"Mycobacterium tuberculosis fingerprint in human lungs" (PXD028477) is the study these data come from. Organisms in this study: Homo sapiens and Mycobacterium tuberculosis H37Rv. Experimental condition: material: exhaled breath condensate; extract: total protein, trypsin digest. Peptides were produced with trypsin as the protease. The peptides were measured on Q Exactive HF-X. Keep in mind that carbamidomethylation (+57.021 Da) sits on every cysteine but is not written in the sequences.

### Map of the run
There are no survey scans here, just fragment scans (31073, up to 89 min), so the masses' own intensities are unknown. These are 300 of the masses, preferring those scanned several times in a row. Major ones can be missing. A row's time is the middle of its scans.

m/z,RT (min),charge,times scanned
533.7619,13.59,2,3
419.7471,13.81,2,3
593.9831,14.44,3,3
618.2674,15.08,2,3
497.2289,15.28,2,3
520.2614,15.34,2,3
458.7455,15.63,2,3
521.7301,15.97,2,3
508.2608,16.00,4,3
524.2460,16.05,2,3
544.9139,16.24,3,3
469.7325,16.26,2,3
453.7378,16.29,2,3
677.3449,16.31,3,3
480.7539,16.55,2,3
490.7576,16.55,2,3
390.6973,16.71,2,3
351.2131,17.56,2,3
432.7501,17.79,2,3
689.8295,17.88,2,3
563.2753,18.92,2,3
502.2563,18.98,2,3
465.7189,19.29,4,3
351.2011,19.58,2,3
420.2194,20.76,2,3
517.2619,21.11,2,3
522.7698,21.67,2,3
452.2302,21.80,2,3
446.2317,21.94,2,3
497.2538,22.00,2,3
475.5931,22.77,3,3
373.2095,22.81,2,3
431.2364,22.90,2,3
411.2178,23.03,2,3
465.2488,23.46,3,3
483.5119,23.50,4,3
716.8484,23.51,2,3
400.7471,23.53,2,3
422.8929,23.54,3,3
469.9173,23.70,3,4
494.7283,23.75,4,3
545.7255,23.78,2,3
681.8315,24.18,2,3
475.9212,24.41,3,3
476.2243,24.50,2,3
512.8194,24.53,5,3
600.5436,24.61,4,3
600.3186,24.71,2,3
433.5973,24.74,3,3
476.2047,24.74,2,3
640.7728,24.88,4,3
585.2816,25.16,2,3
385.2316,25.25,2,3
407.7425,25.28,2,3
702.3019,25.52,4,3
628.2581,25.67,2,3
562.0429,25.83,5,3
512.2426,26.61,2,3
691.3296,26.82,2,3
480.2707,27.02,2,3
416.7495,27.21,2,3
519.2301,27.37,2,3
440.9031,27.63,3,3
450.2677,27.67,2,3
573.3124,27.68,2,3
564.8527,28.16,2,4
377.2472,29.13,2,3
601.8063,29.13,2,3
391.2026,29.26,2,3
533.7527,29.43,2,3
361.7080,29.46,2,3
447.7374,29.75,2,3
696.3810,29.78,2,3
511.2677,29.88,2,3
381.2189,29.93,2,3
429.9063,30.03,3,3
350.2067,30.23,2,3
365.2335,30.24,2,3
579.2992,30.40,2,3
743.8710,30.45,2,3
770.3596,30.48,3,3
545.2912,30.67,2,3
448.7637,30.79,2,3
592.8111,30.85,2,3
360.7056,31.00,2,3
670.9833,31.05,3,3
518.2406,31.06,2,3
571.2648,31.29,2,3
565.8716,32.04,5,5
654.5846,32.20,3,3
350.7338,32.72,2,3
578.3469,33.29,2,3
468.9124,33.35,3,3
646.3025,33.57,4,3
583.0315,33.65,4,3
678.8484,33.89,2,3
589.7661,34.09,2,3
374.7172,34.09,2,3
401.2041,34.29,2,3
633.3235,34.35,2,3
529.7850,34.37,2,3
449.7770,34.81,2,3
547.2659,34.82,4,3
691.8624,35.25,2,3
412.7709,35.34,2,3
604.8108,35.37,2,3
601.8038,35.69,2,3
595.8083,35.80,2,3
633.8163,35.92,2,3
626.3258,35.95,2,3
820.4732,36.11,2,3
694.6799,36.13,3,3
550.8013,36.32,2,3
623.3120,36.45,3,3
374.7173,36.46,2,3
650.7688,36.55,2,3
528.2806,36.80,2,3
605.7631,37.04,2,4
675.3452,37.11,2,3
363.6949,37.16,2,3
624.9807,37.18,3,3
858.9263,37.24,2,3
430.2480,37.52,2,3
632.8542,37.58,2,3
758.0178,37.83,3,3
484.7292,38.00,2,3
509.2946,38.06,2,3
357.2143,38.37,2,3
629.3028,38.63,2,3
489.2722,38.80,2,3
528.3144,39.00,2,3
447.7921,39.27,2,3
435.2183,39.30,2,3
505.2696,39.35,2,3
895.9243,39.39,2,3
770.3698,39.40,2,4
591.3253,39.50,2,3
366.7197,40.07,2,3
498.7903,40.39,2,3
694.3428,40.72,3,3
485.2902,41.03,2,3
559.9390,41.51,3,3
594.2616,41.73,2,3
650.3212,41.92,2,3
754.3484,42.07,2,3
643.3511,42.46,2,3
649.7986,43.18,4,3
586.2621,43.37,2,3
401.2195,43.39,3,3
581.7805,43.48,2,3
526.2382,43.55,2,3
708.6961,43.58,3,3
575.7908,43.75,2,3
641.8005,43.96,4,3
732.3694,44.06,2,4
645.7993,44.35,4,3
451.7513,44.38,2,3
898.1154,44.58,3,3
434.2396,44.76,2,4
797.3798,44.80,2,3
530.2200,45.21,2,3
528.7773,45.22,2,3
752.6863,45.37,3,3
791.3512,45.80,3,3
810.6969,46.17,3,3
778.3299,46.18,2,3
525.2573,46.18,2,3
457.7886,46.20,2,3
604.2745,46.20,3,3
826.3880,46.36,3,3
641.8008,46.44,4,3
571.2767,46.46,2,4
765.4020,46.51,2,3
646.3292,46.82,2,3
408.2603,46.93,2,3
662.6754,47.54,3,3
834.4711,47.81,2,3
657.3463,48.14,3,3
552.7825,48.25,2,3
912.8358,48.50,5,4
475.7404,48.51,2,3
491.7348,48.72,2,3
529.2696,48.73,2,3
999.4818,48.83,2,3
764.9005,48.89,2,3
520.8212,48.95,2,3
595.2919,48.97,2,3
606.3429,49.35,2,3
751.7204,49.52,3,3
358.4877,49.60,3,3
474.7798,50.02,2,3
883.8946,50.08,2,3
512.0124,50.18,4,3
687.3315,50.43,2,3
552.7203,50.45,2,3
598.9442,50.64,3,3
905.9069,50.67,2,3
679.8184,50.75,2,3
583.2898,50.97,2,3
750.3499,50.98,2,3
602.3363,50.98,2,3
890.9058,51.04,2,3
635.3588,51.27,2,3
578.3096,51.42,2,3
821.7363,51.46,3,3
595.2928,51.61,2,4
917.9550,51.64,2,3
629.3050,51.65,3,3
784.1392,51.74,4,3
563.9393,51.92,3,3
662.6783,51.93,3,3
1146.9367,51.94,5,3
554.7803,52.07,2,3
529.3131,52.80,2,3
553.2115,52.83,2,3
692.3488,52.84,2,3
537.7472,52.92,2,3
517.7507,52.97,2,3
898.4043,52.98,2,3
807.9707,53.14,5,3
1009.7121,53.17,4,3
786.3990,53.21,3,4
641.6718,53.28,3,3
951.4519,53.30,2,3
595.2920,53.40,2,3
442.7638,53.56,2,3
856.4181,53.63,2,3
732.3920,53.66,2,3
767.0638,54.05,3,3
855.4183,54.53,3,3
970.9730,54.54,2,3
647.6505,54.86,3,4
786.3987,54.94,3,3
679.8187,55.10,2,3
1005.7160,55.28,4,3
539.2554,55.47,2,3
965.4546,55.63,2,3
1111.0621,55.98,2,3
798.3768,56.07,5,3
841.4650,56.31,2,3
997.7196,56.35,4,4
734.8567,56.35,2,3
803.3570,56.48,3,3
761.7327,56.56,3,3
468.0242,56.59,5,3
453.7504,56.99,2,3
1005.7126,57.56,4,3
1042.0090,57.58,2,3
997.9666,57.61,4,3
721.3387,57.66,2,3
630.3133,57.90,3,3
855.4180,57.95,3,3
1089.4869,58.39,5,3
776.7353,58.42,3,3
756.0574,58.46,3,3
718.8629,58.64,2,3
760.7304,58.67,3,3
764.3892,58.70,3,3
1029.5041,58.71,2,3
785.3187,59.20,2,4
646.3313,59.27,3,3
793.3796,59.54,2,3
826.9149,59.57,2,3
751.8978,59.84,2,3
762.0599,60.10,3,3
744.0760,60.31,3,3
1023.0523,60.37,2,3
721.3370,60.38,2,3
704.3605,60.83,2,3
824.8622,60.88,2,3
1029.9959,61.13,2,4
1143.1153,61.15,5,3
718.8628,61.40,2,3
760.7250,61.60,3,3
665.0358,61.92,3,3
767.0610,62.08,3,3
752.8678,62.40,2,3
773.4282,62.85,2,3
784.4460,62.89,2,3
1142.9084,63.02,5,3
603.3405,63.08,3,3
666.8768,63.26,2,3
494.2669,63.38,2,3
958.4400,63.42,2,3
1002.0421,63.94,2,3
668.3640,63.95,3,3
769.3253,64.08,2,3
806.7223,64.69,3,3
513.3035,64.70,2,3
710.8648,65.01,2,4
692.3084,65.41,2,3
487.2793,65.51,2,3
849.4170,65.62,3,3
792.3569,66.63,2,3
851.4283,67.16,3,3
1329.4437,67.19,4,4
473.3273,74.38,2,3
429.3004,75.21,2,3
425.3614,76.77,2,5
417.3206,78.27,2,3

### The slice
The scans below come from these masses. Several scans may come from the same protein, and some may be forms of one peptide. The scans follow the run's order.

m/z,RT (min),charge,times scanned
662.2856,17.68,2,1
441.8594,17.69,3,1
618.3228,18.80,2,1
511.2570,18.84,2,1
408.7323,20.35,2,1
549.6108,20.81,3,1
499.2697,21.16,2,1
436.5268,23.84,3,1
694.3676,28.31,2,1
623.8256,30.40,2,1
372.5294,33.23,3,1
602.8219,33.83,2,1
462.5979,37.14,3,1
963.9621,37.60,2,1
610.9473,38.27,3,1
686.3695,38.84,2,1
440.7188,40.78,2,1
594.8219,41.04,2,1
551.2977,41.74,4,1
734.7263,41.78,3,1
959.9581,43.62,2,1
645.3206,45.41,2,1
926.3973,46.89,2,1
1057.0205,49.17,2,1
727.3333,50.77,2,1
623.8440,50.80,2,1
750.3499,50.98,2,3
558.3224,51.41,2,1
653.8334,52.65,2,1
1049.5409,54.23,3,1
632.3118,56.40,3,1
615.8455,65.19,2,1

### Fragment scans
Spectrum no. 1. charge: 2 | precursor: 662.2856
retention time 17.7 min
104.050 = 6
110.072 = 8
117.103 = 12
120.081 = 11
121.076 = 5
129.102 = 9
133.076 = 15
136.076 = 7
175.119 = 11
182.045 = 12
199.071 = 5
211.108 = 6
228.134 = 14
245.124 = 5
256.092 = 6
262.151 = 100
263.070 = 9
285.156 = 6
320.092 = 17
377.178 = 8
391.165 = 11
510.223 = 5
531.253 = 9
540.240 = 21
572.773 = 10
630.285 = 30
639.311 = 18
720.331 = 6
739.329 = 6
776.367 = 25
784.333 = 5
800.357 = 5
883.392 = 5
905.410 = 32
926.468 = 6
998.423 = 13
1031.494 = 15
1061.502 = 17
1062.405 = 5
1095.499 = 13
Candidate: DM(ox)GVEHVYDSR, probability 0.99
Explained peaks:
  110.072 H immonium
  136.076 Y immonium
  175.119 y1
  199.071 b2-CH4SO
  245.124 y2-NH3
  256.092 b3-CH4SO
  262.151 y2
  263.070 b2
  320.092 b3
  377.178 y3
  531.253 y9(2+)
  540.240 y4
  630.285 precursor-CH4SO(2+)
  639.311 y5
  720.331 b7-CH4SO
  776.367 y6
  784.333 b7
  883.392 b8-CH4SO
  905.410 y7
  998.423 b9-CH4SO
  1061.502 y9
Likely interfering peptide: VQGADLTQM(ox)TDK, charge 2, m/z 661.82; its peaks: b2 228.134, b3 285.156, y4 510.223, y6 739.329, y10 1095.499

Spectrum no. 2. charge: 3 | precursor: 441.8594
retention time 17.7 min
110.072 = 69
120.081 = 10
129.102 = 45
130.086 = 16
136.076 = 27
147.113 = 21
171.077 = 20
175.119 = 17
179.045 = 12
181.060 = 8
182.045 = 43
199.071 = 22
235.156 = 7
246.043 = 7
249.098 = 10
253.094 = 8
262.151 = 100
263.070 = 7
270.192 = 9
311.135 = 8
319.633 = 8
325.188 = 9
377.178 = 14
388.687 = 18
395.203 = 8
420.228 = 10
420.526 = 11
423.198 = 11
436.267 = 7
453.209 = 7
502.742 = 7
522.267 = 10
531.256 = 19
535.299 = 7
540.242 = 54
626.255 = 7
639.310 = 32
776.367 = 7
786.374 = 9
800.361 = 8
The same neutral mass as scan 1, at another charge and at about the same time. Shared peaks include that scan's b2, y1, y2, y3, y4, y5, y6 and y9(2+).
Candidate: DM(ox)GVEHVYDSR, probability 0.99
Explained peaks:
  110.072 H immonium
  136.076 Y immonium
  175.119 y1
  199.071 b2-CH4SO
  262.151 y2
  263.070 b2
  377.178 y3
  388.687 y6(2+)
  420.526 precursor-CH4SO(3+)
  423.198 int(GVEH)
  453.209 y7(2+)
  502.742 y8(2+)
  531.256 y9(2+)
  540.242 y4
  639.310 y5
  776.367 y6

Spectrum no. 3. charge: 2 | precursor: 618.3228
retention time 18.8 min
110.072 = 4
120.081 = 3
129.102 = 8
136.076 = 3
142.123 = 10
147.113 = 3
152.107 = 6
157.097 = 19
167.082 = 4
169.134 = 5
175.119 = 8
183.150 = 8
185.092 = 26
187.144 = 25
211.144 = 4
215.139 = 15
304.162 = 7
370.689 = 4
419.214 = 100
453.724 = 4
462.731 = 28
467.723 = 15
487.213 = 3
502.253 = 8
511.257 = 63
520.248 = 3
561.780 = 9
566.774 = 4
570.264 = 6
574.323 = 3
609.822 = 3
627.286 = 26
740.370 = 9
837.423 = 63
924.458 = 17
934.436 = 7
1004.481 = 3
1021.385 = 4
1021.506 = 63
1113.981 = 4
Candidate: LTPSPLGHEER, probability 0.99
Explained peaks:
  110.072 H immonium
  157.097 int(PS-CO)
  167.082 int(PS-H2O)
  175.119 y1
  183.150 int(PL-CO)
  185.092 int(PS)
  187.144 a2
  211.144 int(PL)
  215.139 b2
  304.162 y2
  370.689 y6(2+)
  419.214 y7(2+)
  453.724 y8-H2O(2+)
  462.731 y8(2+)
  502.253 y9-H2O(2+)
  511.257 y9(2+)
  561.780 y10(2+)
  570.264 y4
  627.286 y5
  740.370 y6
  837.423 y7
  924.458 y8
  1004.481 y9-NH3
  1021.506 y9

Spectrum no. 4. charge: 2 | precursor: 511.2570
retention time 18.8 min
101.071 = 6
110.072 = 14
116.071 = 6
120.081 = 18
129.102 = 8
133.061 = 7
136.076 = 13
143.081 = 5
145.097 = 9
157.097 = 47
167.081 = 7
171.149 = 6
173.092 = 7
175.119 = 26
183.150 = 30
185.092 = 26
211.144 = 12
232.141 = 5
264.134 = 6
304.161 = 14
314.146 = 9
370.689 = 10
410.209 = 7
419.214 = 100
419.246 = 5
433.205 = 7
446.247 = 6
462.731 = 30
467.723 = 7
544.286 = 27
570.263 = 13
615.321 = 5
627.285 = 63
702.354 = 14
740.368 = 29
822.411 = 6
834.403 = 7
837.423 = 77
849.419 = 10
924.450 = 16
Compared with scan 3, this peptide measures about 214.13 Da lighter. Recurring here: scan 3's y4, y5, y6, y6(2+), y7, y7(2+), y8 and y8(2+).
Candidate: PSPLGHEER, probability 0.99
Explained peaks:
  110.072 H immonium
  157.097 a2
  167.081 b2-H2O
  175.119 y1
  183.150 int(PL-CO)
  185.092 b2
  211.144 int(PL)
  264.134 b3-H2O
  304.161 y2
  314.146 y5(2+)
  370.689 y6(2+)
  410.209 y7-H2O(2+)
  419.214 y7(2+)
  433.205 y3
  462.731 y8(2+)
  570.263 y4
  627.285 y5
  740.368 y6
  837.423 y7
  924.450 y8

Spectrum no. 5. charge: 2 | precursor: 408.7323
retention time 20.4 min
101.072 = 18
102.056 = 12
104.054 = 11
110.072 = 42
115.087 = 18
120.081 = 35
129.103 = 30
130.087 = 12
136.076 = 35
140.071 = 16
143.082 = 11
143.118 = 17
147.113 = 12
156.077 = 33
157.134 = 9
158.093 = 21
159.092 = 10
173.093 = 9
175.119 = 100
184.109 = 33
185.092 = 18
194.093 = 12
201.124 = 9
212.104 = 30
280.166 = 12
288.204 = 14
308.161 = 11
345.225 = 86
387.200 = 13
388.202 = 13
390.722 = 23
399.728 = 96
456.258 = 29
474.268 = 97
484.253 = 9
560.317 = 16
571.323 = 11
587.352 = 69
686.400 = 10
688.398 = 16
Candidate: QTIEGLR, probability 0.98
Explained peaks:
  101.072 a1
  102.056 E immonium
  158.093 y1-NH3
  175.119 y1
  212.104 b2-H2O
  288.204 y2
  345.225 y3
  399.728 precursor-H2O(2+)
  456.258 y4-H2O
  474.268 y4
  587.352 y5
  688.398 y6

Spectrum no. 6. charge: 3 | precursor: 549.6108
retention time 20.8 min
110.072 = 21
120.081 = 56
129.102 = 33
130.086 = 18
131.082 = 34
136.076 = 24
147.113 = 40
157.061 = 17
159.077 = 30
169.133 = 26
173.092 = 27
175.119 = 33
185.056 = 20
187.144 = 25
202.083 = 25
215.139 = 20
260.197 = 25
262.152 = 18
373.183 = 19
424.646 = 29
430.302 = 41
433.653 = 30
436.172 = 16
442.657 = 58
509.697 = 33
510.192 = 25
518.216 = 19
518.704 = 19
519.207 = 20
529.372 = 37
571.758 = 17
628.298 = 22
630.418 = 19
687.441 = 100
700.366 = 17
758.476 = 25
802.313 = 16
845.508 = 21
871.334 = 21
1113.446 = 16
Candidate: SNM(ox)GHSTASAGTVGLIK, probability 0.99
Explained peaks:
  110.072 H immonium
  129.102 y1-H2O
  130.086 y1-NH3
  131.082 int(AS-CO)
  147.113 y1
  159.077 int(AS)
  173.092 int(TA)
  185.056 b2-NH3
  187.144 y3(2+)
  202.083 b2
  260.197 y2
  430.302 y4
  436.172 b9-H2O(2+)
  529.372 y5
  630.418 y6
  687.441 y7
  758.476 y8
  802.313 b8
  845.508 y9
  871.334 b9-H2O

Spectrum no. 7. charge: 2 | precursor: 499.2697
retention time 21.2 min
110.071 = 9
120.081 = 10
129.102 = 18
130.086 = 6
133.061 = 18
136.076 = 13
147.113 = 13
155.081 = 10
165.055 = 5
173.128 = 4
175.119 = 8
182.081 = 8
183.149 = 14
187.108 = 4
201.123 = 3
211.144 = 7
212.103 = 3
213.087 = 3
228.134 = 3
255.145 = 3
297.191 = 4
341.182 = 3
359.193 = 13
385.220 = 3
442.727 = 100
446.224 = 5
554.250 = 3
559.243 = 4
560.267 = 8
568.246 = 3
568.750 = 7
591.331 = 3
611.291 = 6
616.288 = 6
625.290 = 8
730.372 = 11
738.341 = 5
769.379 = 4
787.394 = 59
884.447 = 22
Candidate: LPGGINSPDK, probability 0.99
Explained peaks:
  129.102 y1-H2O
  130.086 y1-NH3
  147.113 y1
  155.081 int(PG)
  183.149 a2
  211.144 b2
  212.103 int(PGG)
  213.087 int(PD)
  228.134 int(IN)
  341.182 y3-H2O
  359.193 y3
  442.727 y9(2+)
  446.224 y4
  560.267 y5
  730.372 y7
  769.379 y8-H2O
  787.394 y8
  884.447 y9

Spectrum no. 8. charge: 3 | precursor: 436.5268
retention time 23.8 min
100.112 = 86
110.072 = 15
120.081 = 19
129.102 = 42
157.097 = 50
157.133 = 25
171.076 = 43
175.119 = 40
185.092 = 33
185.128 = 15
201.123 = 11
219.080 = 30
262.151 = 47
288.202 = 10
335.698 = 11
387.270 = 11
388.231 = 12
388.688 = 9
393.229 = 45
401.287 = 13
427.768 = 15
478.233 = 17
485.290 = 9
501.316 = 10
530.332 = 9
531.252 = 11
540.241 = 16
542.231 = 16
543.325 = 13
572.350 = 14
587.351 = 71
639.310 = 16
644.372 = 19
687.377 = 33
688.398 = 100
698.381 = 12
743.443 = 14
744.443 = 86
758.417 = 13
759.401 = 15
Relative to scan 2, this peptide measures about 16.00 Da lighter. The peaks in common include scan 2's y1, y2, y4, y5, y6(2+) and y9(2+).
Candidate: DMGVEHVYDSR, probability 0.99
Explained peaks:
  110.072 H immonium
  175.119 y1
  219.080 a2
  262.151 y2
  388.688 y6(2+)
  531.252 y9(2+)
  540.241 y4
  639.310 y5
Likely interfering peptide: SPTGELLR, charge 2, m/z 436.74; its peaks: b2 185.092, y2 288.202, y3 401.287, y4 530.332, y5 587.351, y6 688.398

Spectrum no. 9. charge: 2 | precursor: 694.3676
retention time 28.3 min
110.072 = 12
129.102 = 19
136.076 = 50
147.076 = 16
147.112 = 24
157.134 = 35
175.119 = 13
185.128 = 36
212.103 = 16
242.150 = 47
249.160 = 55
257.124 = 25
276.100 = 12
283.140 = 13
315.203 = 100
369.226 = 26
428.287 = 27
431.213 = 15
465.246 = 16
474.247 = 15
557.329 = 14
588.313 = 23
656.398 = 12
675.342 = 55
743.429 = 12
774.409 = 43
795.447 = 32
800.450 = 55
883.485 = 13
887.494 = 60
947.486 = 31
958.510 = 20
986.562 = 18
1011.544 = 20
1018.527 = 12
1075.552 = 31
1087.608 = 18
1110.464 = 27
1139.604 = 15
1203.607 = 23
Candidate: IAGAGAM(ox)GSVELPAK, probability 0.99
Explained peaks:
  129.102 y1-H2O
  147.112 y1
  157.134 a2
  185.128 b2
  242.150 b3
  257.124 int(AGAG)
  276.100 int(GAM(ox))
  315.203 y3
  428.287 y4
  465.246 y9-H2O(2+)
  474.247 y9(2+)
  557.329 y5
  656.398 y6
  743.429 y7
  800.450 y8
  883.485 y9-CH4SO
  947.486 y9
  1011.544 y11-CH4SO
  1018.527 y10
  1075.552 y11
  1139.604 y13-CH4SO
  1203.607 y13

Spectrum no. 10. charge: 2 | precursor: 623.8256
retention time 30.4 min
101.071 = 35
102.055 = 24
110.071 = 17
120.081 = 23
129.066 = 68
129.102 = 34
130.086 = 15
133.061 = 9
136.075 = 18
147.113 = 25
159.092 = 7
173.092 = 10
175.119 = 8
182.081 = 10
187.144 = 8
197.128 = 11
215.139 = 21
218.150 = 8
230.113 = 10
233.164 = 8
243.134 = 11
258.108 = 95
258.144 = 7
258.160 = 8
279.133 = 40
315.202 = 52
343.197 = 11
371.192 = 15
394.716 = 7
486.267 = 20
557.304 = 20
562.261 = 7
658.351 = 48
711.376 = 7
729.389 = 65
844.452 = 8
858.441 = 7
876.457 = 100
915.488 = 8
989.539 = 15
Candidate: GAEIFATAGNPAK, probability 0.99
Explained peaks:
  101.071 a2
  102.055 E immonium
  120.081 F immonium
  129.066 b2
  129.102 y1-H2O
  130.086 y1-NH3
  147.113 y1
  173.092 int(AT)
  215.139 int(EI-CO)
  218.150 y2
  230.113 a3
  243.134 int(EI)
  258.108 b3
  315.202 y3
  343.197 a4
  371.192 b4
  486.267 y5
  557.304 y6
  658.351 y7
  711.376 y8-H2O
  729.389 y8
  858.441 y9-H2O
  876.457 y9
  989.539 y10

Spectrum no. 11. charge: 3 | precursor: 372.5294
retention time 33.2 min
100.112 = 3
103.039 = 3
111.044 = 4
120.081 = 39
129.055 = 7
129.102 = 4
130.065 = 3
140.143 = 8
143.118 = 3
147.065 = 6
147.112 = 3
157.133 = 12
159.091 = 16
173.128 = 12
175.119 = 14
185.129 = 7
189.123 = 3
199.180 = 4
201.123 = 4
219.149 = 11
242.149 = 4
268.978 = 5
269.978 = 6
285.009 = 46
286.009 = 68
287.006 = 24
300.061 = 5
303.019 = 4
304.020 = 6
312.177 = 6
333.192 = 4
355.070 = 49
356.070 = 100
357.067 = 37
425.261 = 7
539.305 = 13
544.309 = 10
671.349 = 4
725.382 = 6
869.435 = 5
Candidate: VFGSWNLHR, probability 0.99
Explained peaks:
  120.081 F immonium
  159.091 W immonium
  175.119 y1
  219.149 a2
  312.177 y2
  425.261 y3
  539.305 y4
  725.382 y5
  869.435 y7

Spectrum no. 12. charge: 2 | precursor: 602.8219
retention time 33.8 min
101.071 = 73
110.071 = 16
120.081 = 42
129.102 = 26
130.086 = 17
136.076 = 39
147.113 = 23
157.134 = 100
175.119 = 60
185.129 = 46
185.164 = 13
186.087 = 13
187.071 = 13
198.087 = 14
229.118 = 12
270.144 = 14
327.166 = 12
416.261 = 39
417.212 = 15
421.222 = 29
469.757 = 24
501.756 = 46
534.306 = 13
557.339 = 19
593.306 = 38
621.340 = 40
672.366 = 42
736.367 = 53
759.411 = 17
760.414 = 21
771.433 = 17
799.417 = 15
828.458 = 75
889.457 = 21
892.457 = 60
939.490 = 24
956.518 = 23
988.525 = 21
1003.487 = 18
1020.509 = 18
Candidate: AIQGVDSIVM(ox)R, probability 0.99
Explained peaks:
  101.071 Q immonium
  157.134 a2
  175.119 y1
  185.129 b2
  421.222 y3
  501.756 y9-H2O(2+)
  534.306 y4
  557.339 y5-CH4SO
  621.340 y5
  672.366 y6-CH4SO
  736.367 y6
  771.433 y7-CH4SO
  828.458 y8-CH4SO
  892.457 y8
  956.518 y9-CH4SO
  1003.487 y9-NH3
  1020.509 y9

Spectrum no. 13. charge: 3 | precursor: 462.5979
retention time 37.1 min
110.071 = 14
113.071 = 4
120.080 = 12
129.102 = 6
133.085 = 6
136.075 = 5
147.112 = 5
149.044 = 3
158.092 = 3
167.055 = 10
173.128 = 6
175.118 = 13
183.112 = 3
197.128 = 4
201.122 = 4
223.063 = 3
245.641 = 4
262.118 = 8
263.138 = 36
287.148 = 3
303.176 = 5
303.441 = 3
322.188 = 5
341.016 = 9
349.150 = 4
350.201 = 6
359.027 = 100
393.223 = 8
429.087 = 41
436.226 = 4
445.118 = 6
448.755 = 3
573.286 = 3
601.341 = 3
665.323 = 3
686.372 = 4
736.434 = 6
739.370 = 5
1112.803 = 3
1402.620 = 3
Candidate: HGVVPPLLHFNR, probability 0.99
Explained peaks:
  110.071 H immonium
  120.080 F immonium
  158.092 y1-NH3
  175.118 y1
  245.641 b5(2+)
  287.148 y4(2+)
  393.223 b4
  436.226 y3
  448.755 y7(2+)
  573.286 y4
  686.372 y5

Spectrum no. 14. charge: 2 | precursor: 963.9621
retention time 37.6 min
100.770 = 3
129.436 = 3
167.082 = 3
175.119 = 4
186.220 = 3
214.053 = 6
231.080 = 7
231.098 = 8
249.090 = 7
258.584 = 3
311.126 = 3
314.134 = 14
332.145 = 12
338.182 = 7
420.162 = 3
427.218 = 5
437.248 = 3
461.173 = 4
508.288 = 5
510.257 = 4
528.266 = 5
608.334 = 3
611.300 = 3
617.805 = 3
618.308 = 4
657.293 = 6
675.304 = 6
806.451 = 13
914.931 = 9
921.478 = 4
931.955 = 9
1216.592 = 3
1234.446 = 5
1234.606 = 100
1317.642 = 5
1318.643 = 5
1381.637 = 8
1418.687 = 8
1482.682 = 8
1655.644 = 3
Candidate: TETLTM(ox)PSEDAQVAVYR, probability 0.99
Explained peaks:
  175.119 y1
  231.080 int(TM(ox)-H2O)
  231.098 b2
  249.090 int(TM(ox))
  314.134 b3-H2O
  332.145 b3
  338.182 y2
  427.218 b4-H2O
  437.248 y3
  461.173 int(M(ox)PSE)
  508.288 y4
  528.266 b5-H2O
  617.805 y11(2+)
  618.308 y11(2+) isotope
  675.304 b6-H2O
  806.451 y7
  921.478 y8
  931.955 precursor-CH4SO(2+)
  1216.592 y11-H2O
  1234.606 y11
  1317.642 y12-CH4SO
  1318.643 y12-CH4SO isotope
  1381.637 y12
  1418.687 y13-CH4SO
  1482.682 y13

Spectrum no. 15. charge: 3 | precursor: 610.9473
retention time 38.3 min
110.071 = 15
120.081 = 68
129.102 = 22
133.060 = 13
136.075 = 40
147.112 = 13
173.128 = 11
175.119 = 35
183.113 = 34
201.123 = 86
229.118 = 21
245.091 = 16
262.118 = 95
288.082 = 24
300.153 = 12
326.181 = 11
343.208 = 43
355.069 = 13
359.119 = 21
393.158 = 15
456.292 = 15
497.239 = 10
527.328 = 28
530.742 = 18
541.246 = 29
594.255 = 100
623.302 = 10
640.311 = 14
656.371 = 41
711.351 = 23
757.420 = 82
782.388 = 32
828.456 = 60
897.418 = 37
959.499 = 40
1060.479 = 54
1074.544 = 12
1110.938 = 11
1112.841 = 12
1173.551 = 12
Candidate: EVADGDALYDAAVGHGDR, probability 0.99
Explained peaks:
  110.071 H immonium
  136.075 Y immonium
  175.119 y1
  201.123 a2
  229.118 b2
  262.118 y5-H2O(2+)
  288.082 int(DGD)
  300.153 b3
  359.119 int(ADGD)
  530.742 y10(2+)
  541.246 y5
  640.311 y6
  711.351 y7
  782.388 y8
  897.418 y9
  1060.479 y10
  1173.551 y11
Likely interfering peptide: FNMATEALPAR, charge 2, m/z 610.81; its peaks: y3 343.208, b3 393.158, y4 456.292, y5 527.328, y6 656.371, y7 757.420, y8 828.456, y9 959.499

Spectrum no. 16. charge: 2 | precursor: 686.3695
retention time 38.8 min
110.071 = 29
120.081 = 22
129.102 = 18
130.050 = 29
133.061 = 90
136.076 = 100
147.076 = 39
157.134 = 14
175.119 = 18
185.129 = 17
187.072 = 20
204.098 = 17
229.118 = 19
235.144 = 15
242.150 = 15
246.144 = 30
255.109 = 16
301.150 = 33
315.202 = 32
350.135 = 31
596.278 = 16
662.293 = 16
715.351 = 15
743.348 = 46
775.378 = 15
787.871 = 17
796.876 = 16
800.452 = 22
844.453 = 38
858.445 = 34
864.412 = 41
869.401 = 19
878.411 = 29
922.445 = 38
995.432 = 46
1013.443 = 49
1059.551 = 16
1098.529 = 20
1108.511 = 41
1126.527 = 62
Against scan 9, this peptide measures about 16.00 Da lighter. The peaks in common include scan 9's b2, b3, y3 and y8. Moved by the same mass: scan 9's y11 to 1059.551.
Candidate: IAGAGAMGSVELPAK, probability 0.90
Explained peaks:
  129.102 y1-H2O
  157.134 a2
  185.129 b2
  242.150 b3
  315.202 y3
  800.452 y8
  1059.551 y11
Likely interfering peptide: GEYVFIEM(ox)NPR, charge 2, m/z 685.83; its peaks: y1 175.119, b2 187.072, b3 350.135, y5 662.293, y6 775.378, y7 922.445

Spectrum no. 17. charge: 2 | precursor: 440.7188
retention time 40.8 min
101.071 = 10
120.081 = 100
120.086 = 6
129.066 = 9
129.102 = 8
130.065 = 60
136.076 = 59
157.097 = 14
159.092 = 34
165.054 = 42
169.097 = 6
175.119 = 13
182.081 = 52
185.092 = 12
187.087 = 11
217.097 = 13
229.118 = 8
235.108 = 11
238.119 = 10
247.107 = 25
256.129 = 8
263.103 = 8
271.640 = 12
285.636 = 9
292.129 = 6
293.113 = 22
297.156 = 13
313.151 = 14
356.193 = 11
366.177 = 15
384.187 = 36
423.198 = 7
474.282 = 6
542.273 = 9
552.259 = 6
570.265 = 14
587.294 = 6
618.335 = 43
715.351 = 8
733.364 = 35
Candidate: FDSGWLR, probability 0.98
Explained peaks:
  120.081 F immonium
  159.092 W immonium
  175.119 y1
  235.108 a2
  263.103 b2
  474.282 y3
  618.335 y5
  715.351 y6-H2O
  733.364 y6

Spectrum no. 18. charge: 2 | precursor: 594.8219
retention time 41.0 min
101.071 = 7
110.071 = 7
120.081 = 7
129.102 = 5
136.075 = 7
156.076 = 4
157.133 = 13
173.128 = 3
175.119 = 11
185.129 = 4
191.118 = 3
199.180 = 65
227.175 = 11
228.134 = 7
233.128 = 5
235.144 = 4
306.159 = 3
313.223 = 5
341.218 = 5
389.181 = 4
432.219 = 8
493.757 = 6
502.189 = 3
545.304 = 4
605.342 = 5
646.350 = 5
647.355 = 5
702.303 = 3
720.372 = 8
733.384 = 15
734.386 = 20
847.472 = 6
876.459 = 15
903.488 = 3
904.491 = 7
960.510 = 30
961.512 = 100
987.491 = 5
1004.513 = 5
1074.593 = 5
Compared with scan 12, this peptide measures about 16.00 Da lighter. The peaks in common include that scan's b2 and y1. Moved by the same mass: that scan's y5 to 605.342, y6 to 720.372, y8 to 876.459, y9 to 1004.513.
Candidate: AIQGVDSIVMR, probability 0.99
Explained peaks:
  101.071 Q immonium
  157.133 a2
  175.119 y1
  185.129 b2
  306.159 y2
  493.757 y9-H2O(2+)
  605.342 y5
  720.372 y6
  876.459 y8
  987.491 y9-NH3
  1004.513 y9
Likely interfering peptide: LIGGLSTIGAER, charge 2, m/z 593.84; its peaks: b2 227.175, b4 341.218, y4 432.219, y5 545.304, y6 646.350, y7 733.384, y9 903.488, y10 960.510

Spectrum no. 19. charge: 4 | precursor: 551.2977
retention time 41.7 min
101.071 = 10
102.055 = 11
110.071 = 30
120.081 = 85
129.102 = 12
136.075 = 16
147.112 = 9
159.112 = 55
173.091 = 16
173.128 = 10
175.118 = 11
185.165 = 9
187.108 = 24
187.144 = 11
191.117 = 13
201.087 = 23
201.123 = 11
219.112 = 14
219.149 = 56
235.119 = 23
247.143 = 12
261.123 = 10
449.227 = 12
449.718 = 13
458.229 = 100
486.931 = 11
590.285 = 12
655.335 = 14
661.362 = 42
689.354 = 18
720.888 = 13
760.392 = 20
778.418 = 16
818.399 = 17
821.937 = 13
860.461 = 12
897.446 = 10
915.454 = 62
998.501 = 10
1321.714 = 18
Candidate: VFAELSPHPLLTHAVEQTGR, probability 0.99
Explained peaks:
  101.071 Q immonium
  102.055 E immonium
  110.071 H immonium
  120.081 F immonium
  173.091 int(AE-CO)
  173.128 int(LS-CO)
  175.118 y1
  191.117 int(FA-CO)
  201.087 int(AE)
  201.123 int(LS)
  219.112 int(FA)
  219.149 a2
  235.119 int(PH)
  247.143 b2
  449.227 y8(2+)
  486.931 y13(3+)
  590.285 y5
  661.362 y12(2+)
  689.354 y6
  720.888 y13-H2O(2+)
  760.392 y7
  778.418 y14(2+)
  821.937 y15(2+)
  897.446 y8
  998.501 y9
  1321.714 y12

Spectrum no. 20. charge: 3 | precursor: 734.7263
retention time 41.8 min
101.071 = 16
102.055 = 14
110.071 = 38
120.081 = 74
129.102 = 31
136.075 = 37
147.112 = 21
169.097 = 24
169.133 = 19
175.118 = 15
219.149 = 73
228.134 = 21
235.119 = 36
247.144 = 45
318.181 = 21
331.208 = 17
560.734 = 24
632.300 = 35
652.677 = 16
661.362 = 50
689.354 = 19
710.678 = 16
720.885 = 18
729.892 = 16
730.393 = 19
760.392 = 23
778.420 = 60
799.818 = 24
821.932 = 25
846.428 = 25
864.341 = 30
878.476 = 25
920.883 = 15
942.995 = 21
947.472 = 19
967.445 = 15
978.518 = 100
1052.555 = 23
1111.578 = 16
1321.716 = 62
Same neutral mass as scan 19, at another charge and at about the same time. Shared peaks include that scan's b2, y1, y6, y7, y12, y12(2+), y14(2+) and y15(2+).
Candidate: VFAELSPHPLLTHAVEQTGR, probability 0.99
Explained peaks:
  101.071 Q immonium
  102.055 E immonium
  110.071 H immonium
  120.081 F immonium
  175.118 y1
  219.149 a2
  235.119 int(PH)
  247.144 b2
  318.181 b3
  652.677 y18(3+)
  661.362 y12(2+)
  689.354 y6
  720.885 y13-H2O(2+)
  729.892 y13(2+)
  730.393 y13(2+) isotope
  760.392 y7
  778.420 y14(2+)
  821.932 y15(2+)
  878.476 y16(2+)
  942.995 y17(2+)
  1111.578 y10
  1321.716 y12
Likely interfering peptide: LDHSEHAGSGEFSDEELM(ox)TITADDVGR, charge 4, m/z 734.32; its peaks: y3 331.208, y6 632.300, y8 846.428, y9 947.472

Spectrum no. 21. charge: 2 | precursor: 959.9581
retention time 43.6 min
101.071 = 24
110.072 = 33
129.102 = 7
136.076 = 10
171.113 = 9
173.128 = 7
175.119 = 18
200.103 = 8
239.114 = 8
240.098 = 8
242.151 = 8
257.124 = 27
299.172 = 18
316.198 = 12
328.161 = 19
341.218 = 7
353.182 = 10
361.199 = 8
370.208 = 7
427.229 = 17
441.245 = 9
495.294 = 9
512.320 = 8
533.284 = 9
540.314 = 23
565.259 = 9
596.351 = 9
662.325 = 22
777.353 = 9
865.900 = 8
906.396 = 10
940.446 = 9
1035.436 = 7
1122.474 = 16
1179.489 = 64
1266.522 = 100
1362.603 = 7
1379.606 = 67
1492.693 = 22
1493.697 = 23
Candidate: VAQQLLSGSEEDETAWR, probability 0.99
Explained peaks:
  101.071 Q immonium
  171.113 b2
  175.119 y1
  200.103 int(AQ)
  242.151 int(QL)
  257.124 int(QQ)
  299.172 b3
  328.161 int(AQQ)
  361.199 y2
  370.208 int(QQL)
  427.229 b4
  441.245 int(AQQL)
  512.320 a5
  533.284 y4
  540.314 b5
  662.325 y5
  777.353 y6
  865.900 y15-H2O(2+)
  906.396 y7
  1035.436 y8
  1122.474 y9
  1179.489 y10
  1266.522 y11
  1379.606 y12
  1492.693 y13
  1493.697 y13 isotope

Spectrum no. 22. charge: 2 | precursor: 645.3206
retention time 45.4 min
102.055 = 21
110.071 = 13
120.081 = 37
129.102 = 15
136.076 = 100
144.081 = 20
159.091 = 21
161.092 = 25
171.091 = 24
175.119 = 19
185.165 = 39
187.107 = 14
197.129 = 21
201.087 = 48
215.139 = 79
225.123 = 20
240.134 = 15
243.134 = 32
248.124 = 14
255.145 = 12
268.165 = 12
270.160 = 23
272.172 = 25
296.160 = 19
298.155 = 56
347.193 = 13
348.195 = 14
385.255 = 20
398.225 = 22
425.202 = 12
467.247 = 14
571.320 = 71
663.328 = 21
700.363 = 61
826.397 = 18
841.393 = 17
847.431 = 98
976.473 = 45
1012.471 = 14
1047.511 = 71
Candidate: ELAEFEGELPR, probability 0.99
Explained peaks:
  102.055 a1
  120.081 F immonium
  175.119 y1
  201.087 int(AE)
  215.139 a2
  225.123 b2-H2O
  243.134 b2
  255.145 y2-NH3
  272.172 y2
  296.160 b3-H2O
  385.255 y3
  425.202 b4-H2O
  571.320 y5
  700.363 y6
  847.431 y7
  976.473 y8
  1047.511 y9

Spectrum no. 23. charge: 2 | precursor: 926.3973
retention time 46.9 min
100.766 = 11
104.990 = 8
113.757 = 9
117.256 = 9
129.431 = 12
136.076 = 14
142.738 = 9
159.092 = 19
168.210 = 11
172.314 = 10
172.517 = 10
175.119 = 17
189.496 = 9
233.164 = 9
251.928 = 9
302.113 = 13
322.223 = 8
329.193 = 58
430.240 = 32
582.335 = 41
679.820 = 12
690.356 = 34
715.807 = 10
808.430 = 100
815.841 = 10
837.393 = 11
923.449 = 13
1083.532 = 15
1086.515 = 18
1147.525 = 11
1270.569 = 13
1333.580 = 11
Candidate: WDADDYYDPEPGVPGR, probability 0.90
Explained peaks:
  136.076 Y immonium
  159.092 W immonium
  175.119 y1
  302.113 b2
  329.193 y3
  582.335 y6
  808.430 y8
  923.449 y9
  1086.515 y10

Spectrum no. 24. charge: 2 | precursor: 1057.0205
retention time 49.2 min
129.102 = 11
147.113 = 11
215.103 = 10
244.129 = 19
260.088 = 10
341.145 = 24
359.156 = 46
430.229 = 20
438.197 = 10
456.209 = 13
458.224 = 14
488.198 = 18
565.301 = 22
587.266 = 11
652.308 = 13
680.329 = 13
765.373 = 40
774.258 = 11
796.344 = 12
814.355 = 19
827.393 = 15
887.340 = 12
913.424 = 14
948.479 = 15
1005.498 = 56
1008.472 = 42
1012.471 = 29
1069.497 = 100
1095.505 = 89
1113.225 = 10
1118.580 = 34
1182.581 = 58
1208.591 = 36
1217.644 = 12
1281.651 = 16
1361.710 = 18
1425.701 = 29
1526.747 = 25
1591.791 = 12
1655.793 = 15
Candidate: VDSGVETGSVIGGQFDSM(ox)LAK, probability 0.90
Explained peaks:
  129.102 y1-H2O
  147.113 y1
  215.103 b2
  244.129 int(SGV)
  260.088 int(DSG)
  341.145 b4-H2O
  359.156 b4
  430.229 a5
  458.224 b5
  565.301 y5
  587.266 b6
  680.329 y6
  814.355 b9-H2O
  827.393 y7
  913.424 b10-H2O
  948.479 y9-CH4SO
  1005.498 y10-CH4SO
  1012.471 y9
  1069.497 y10
  1118.580 y11-CH4SO
  1182.581 y11
  1217.644 y12-CH4SO
  1281.651 y12
  1361.710 y14-CH4SO
  1425.701 y14
  1526.747 y15
  1591.791 y16-CH4SO
  1655.793 y16

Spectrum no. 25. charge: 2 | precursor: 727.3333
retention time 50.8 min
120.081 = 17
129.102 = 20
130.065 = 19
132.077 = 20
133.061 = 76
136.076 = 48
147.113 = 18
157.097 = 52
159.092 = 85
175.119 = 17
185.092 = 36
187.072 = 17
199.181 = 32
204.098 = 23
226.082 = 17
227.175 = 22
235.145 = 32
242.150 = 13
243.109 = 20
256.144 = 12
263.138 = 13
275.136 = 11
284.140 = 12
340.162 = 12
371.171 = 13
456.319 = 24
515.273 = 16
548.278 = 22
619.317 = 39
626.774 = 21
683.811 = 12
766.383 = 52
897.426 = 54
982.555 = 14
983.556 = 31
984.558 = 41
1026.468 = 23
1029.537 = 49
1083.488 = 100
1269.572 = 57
Candidate: SPWGEMFASTGQR, probability 0.99
Explained peaks:
  120.081 F immonium
  157.097 a2
  159.092 W immonium
  175.119 y1
  185.092 b2
  187.072 int(GE)
  256.144 int(PW-CO)
  284.140 int(PW)
  371.171 b3
  548.278 y5
  619.317 y6
  626.774 y11-NH3(2+)
  683.811 y12(2+)
  766.383 y7
  897.426 y8
  1026.468 y9
  1083.488 y10
  1269.572 y11

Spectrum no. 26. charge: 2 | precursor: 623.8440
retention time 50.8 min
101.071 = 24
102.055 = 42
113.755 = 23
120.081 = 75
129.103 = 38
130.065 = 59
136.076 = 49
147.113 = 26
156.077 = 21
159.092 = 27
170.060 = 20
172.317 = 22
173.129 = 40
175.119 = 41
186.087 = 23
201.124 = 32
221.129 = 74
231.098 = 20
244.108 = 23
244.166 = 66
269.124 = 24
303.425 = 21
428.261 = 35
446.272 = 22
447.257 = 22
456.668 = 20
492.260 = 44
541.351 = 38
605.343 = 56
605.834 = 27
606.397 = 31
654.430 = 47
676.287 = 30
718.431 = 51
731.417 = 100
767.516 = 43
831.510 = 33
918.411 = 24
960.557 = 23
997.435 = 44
Candidate: GGATELLLAM(ox)VR, probability 0.99
Explained peaks:
  102.055 E immonium
  175.119 y1
  186.087 b3
  269.124 b4-H2O
  428.261 y4-CH4SO
  492.260 y4
  605.343 y5
  654.430 y6-CH4SO
  718.431 y6
  767.516 y7-CH4SO
  831.510 y7
  960.557 y8

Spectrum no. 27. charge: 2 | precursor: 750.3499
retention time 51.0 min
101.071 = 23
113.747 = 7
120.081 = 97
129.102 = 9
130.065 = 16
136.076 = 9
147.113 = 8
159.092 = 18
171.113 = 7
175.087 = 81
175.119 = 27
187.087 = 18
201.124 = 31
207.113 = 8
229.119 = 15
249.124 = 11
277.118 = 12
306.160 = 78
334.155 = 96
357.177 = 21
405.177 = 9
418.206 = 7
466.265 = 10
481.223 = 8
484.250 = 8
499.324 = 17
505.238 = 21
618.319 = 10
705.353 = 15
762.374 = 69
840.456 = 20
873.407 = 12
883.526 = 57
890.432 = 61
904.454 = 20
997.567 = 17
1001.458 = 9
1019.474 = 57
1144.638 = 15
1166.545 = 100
Candidate: FWFEQGSLSNER, probability 0.99
Explained peaks:
  101.071 Q immonium
  120.081 F immonium
  159.092 W immonium
  175.119 y1
  201.124 int(SL)
  249.124 int(FE-CO)
  277.118 int(FE)
  306.160 a2
  334.155 b2
  405.177 int(FEQ)
  418.206 y3
  481.223 b3
  505.238 y4
  618.319 y5
  705.353 y6
  762.374 y7
  873.407 y8-NH3
  890.432 y8
  1001.458 y9-H2O
  1019.474 y9
  1166.545 y10
Likely interfering peptide: DLQFNPSTVGPVVK, charge 2, m/z 750.91; its peaks: y1 147.113, b2 229.119, b3 357.177, y5 499.324, y9 883.526, y10 997.567, y11 1144.638

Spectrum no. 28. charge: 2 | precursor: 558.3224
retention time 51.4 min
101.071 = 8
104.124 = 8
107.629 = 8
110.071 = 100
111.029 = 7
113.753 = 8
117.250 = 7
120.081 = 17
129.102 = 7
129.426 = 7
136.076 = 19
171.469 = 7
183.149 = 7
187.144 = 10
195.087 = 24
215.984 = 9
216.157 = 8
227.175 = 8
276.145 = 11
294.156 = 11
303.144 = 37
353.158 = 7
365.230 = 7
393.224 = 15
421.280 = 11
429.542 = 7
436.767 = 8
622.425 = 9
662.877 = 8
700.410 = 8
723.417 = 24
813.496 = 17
Candidate: HGVVPPLLHF, probability 0.99
Explained peaks:
  110.071 H immonium
  120.081 F immonium
  195.087 b2
  227.175 int(LL)
  276.145 b3-H2O
  294.156 b3
  303.144 y2
  365.230 a4
  393.224 b4
  421.280 int(PPLL)
  700.410 b7
  723.417 y6
  813.496 b8

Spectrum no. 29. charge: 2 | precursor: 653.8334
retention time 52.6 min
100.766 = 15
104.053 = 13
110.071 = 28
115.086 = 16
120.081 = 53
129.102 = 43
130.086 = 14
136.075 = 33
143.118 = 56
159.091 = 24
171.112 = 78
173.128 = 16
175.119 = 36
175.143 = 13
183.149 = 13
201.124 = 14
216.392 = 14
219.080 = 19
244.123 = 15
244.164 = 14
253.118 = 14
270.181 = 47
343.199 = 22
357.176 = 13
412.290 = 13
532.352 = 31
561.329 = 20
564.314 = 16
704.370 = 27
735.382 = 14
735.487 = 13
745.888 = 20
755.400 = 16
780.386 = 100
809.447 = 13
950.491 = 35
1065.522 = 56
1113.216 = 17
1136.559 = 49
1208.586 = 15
Candidate: VAADGISEFLER, probability 0.99
Explained peaks:
  120.081 F immonium
  143.118 a2
  171.112 b2
  173.128 int(IS-CO)
  175.119 y1
  201.124 int(IS)
  357.176 b4
  564.314 y4
  780.386 y6
  950.491 y8
  1065.522 y9
  1136.559 y10

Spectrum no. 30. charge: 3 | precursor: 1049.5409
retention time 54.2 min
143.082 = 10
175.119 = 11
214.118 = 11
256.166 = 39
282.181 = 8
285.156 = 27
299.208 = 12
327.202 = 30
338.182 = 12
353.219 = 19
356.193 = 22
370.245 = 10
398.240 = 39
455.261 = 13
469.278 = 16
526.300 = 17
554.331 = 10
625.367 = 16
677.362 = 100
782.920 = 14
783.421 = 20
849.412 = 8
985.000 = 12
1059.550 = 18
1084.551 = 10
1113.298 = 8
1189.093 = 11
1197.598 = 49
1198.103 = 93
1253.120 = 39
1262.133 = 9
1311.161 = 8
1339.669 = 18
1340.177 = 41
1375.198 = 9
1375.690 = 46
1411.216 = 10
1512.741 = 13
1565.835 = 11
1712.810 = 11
Candidate: AALAAAGVQPETVGVVEAHGTGTPIGDPIEYR, probability 0.99
Explained peaks:
  143.082 b2
  175.119 y1
  214.118 int(AAA)
  256.166 b3
  285.156 int(GVQ)
  299.208 a4
  327.202 b4
  338.182 y2
  356.193 int(AGVQ)
  370.245 a5
  398.240 b5
  469.278 b6
  526.300 b7
  625.367 b8
  677.362 y5
  849.412 y7
  985.000 b22-H2O(2+)
  1059.550 y9
  1084.551 y21(2+)
  1189.093 y23-NH3(2+)
  1197.598 y23(2+)
  1198.103 y23(2+) isotope
  1253.120 y24-NH3(2+)
  1311.161 y25(2+)
  1339.669 y26(2+)
  1340.177 y26(2+) isotope
  1375.198 y27(2+)
  1375.690 y13
  1512.741 y14
  1712.810 y16

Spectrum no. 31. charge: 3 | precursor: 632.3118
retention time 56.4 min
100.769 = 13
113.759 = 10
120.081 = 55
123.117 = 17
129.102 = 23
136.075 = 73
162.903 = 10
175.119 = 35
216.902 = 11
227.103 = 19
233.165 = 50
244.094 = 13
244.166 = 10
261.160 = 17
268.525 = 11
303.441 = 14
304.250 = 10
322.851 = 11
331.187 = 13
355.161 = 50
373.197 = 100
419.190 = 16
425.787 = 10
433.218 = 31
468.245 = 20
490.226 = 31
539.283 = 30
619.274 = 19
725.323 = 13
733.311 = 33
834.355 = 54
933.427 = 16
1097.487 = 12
Candidate: LFPEQIAYVTNEAEDR, probability 0.99
Explained peaks:
  120.081 F immonium
  136.075 Y immonium
  175.119 y1
  227.103 int(PE)
  233.165 a2
  244.094 int(NE)
  261.160 b2
  355.161 int(PEQ)
  419.190 y3
  468.245 int(PEQI)
  490.226 y4
  539.283 int(PEQIA)
  619.274 y5
  733.311 y6
  834.355 y7
  933.427 y8

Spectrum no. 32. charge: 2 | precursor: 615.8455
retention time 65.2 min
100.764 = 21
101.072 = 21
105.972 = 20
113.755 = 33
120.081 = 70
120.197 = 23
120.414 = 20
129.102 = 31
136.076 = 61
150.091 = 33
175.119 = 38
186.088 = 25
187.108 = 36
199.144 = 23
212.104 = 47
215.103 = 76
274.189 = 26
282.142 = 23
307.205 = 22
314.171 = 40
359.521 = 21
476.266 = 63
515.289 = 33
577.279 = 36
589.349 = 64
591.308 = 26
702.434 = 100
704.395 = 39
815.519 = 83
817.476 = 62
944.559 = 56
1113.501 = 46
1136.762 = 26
Relative to scan 26, the neutral mass is about 16.00 Da lighter. The peaks in common include that scan's b3 and y1. Moved by the same mass: scan 26's y4 to 476.266, y5 to 589.349, y6 to 702.434, y7 to 815.519, y8 to 944.559.
Candidate: GGATELLLAMVR, probability 0.99
Explained peaks:
  175.119 y1
  186.088 b3
  274.189 y2
  476.266 y4
  589.349 y5
  702.434 y6
  815.519 y7
  944.559 y8
Likely interfering peptide: DVVVLLDSITR, charge 2, m/z 615.36; its peaks: b2 215.103, b3 314.171, y5 591.308, y6 704.395, y7 817.476

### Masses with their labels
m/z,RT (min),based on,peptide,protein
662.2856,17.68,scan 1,DM(ox)GVEHVYDSR,mas
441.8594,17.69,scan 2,DM(ox)GVEHVYDSR,mas
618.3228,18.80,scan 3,LTPSPLGHEER,mas
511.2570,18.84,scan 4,PSPLGHEER,mas
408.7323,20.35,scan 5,QTIEGLR,mas
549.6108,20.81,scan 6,SNM(ox)GHSTASAGTVGLIK,mas
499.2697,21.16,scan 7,LPGGINSPDK,mas
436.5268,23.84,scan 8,DMGVEHVYDSR,mas
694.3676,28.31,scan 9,IAGAGAM(ox)GSVELPAK,mas
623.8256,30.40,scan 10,GAEIFATAGNPAK,mas
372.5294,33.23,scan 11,VFGSWNLHR,mas
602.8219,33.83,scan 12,AIQGVDSIVM(ox)R,lprC
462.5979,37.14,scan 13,HGVVPPLLHFNR,mas
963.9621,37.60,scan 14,TETLTM(ox)PSEDAQVAVYR,mas
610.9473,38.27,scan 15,EVADGDALYDAAVGHGDR,mas
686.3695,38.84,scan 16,IAGAGAMGSVELPAK,mas
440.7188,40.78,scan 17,FDSGWLR,fadD14
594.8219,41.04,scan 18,AIQGVDSIVMR,lprC
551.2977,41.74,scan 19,VFAELSPHPLLTHAVEQTGR,mas
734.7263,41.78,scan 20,VFAELSPHPLLTHAVEQTGR,mas
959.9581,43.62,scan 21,VAQQLLSGSEEDETAWR,mas
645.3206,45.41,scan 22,ELAEFEGELPR,mas
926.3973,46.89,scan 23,WDADDYYDPEPGVPGR,mas
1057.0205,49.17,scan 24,VDSGVETGSVIGGQFDSM(ox)LAK,accA3
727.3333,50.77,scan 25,SPWGEMFASTGQR,mas
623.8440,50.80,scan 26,GGATELLLAM(ox)VR,Conserved protein (O07256)
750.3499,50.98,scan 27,FWFEQGSLSNER,lprC
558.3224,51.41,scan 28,HGVVPPLLHF,mas
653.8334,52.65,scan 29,VAADGISEFLER,Conserved protein (O07256)
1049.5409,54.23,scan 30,AALAAAGVQPETVGVVEAHGTGTPIGDPIEYR,mas
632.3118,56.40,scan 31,LFPEQIAYVTNEAEDR,fadD14
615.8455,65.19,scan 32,GGATELLLAMVR,Conserved protein (O07256)

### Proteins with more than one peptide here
- Scans 1, 2, 3, 4, 5, 6, 7, 8, 9, 10, 11, 13, 14, 15, 16, 19, 20, 21, 22, 23, 25, 28 and 30: 19 peptides of Probable multifunctional mycocerosic acid synthase membrane-associated Mas (mas, I6Y231, Mycobacterium tuberculosis). These scans cover residues 17-26, 46-61, 277-325, 344-360, 367-378, 514-531, 655-669, 797-816, 1307-1317, 1374-1390, 1399-1409, 1583-1595, 1601-1611, 1806-1812, 1876-1884 and 1996-2008 of its 2111 residues.
- Scans 12, 18 and 27: 2 peptides of Possible lipoprotein LprC (lprC, O86337, Mycobacterium tuberculosis). These scans cover residues 98-109 and 123-133 of its 180 residues.
- Scans 17 and 31: 2 peptides of Long-chain-fatty-acid--CoA ligase FadD13 (fadD14, O53406, Mycobacterium tuberculosis). These scans cover residues 97-112 and 406-412 of its 543 residues.
- Scans 26, 29 and 32: 2 peptides of Conserved protein (Rv0332, O07256, Mycobacterium tuberculosis). These scans cover residues 153-164 and 223-234 of its 261 residues.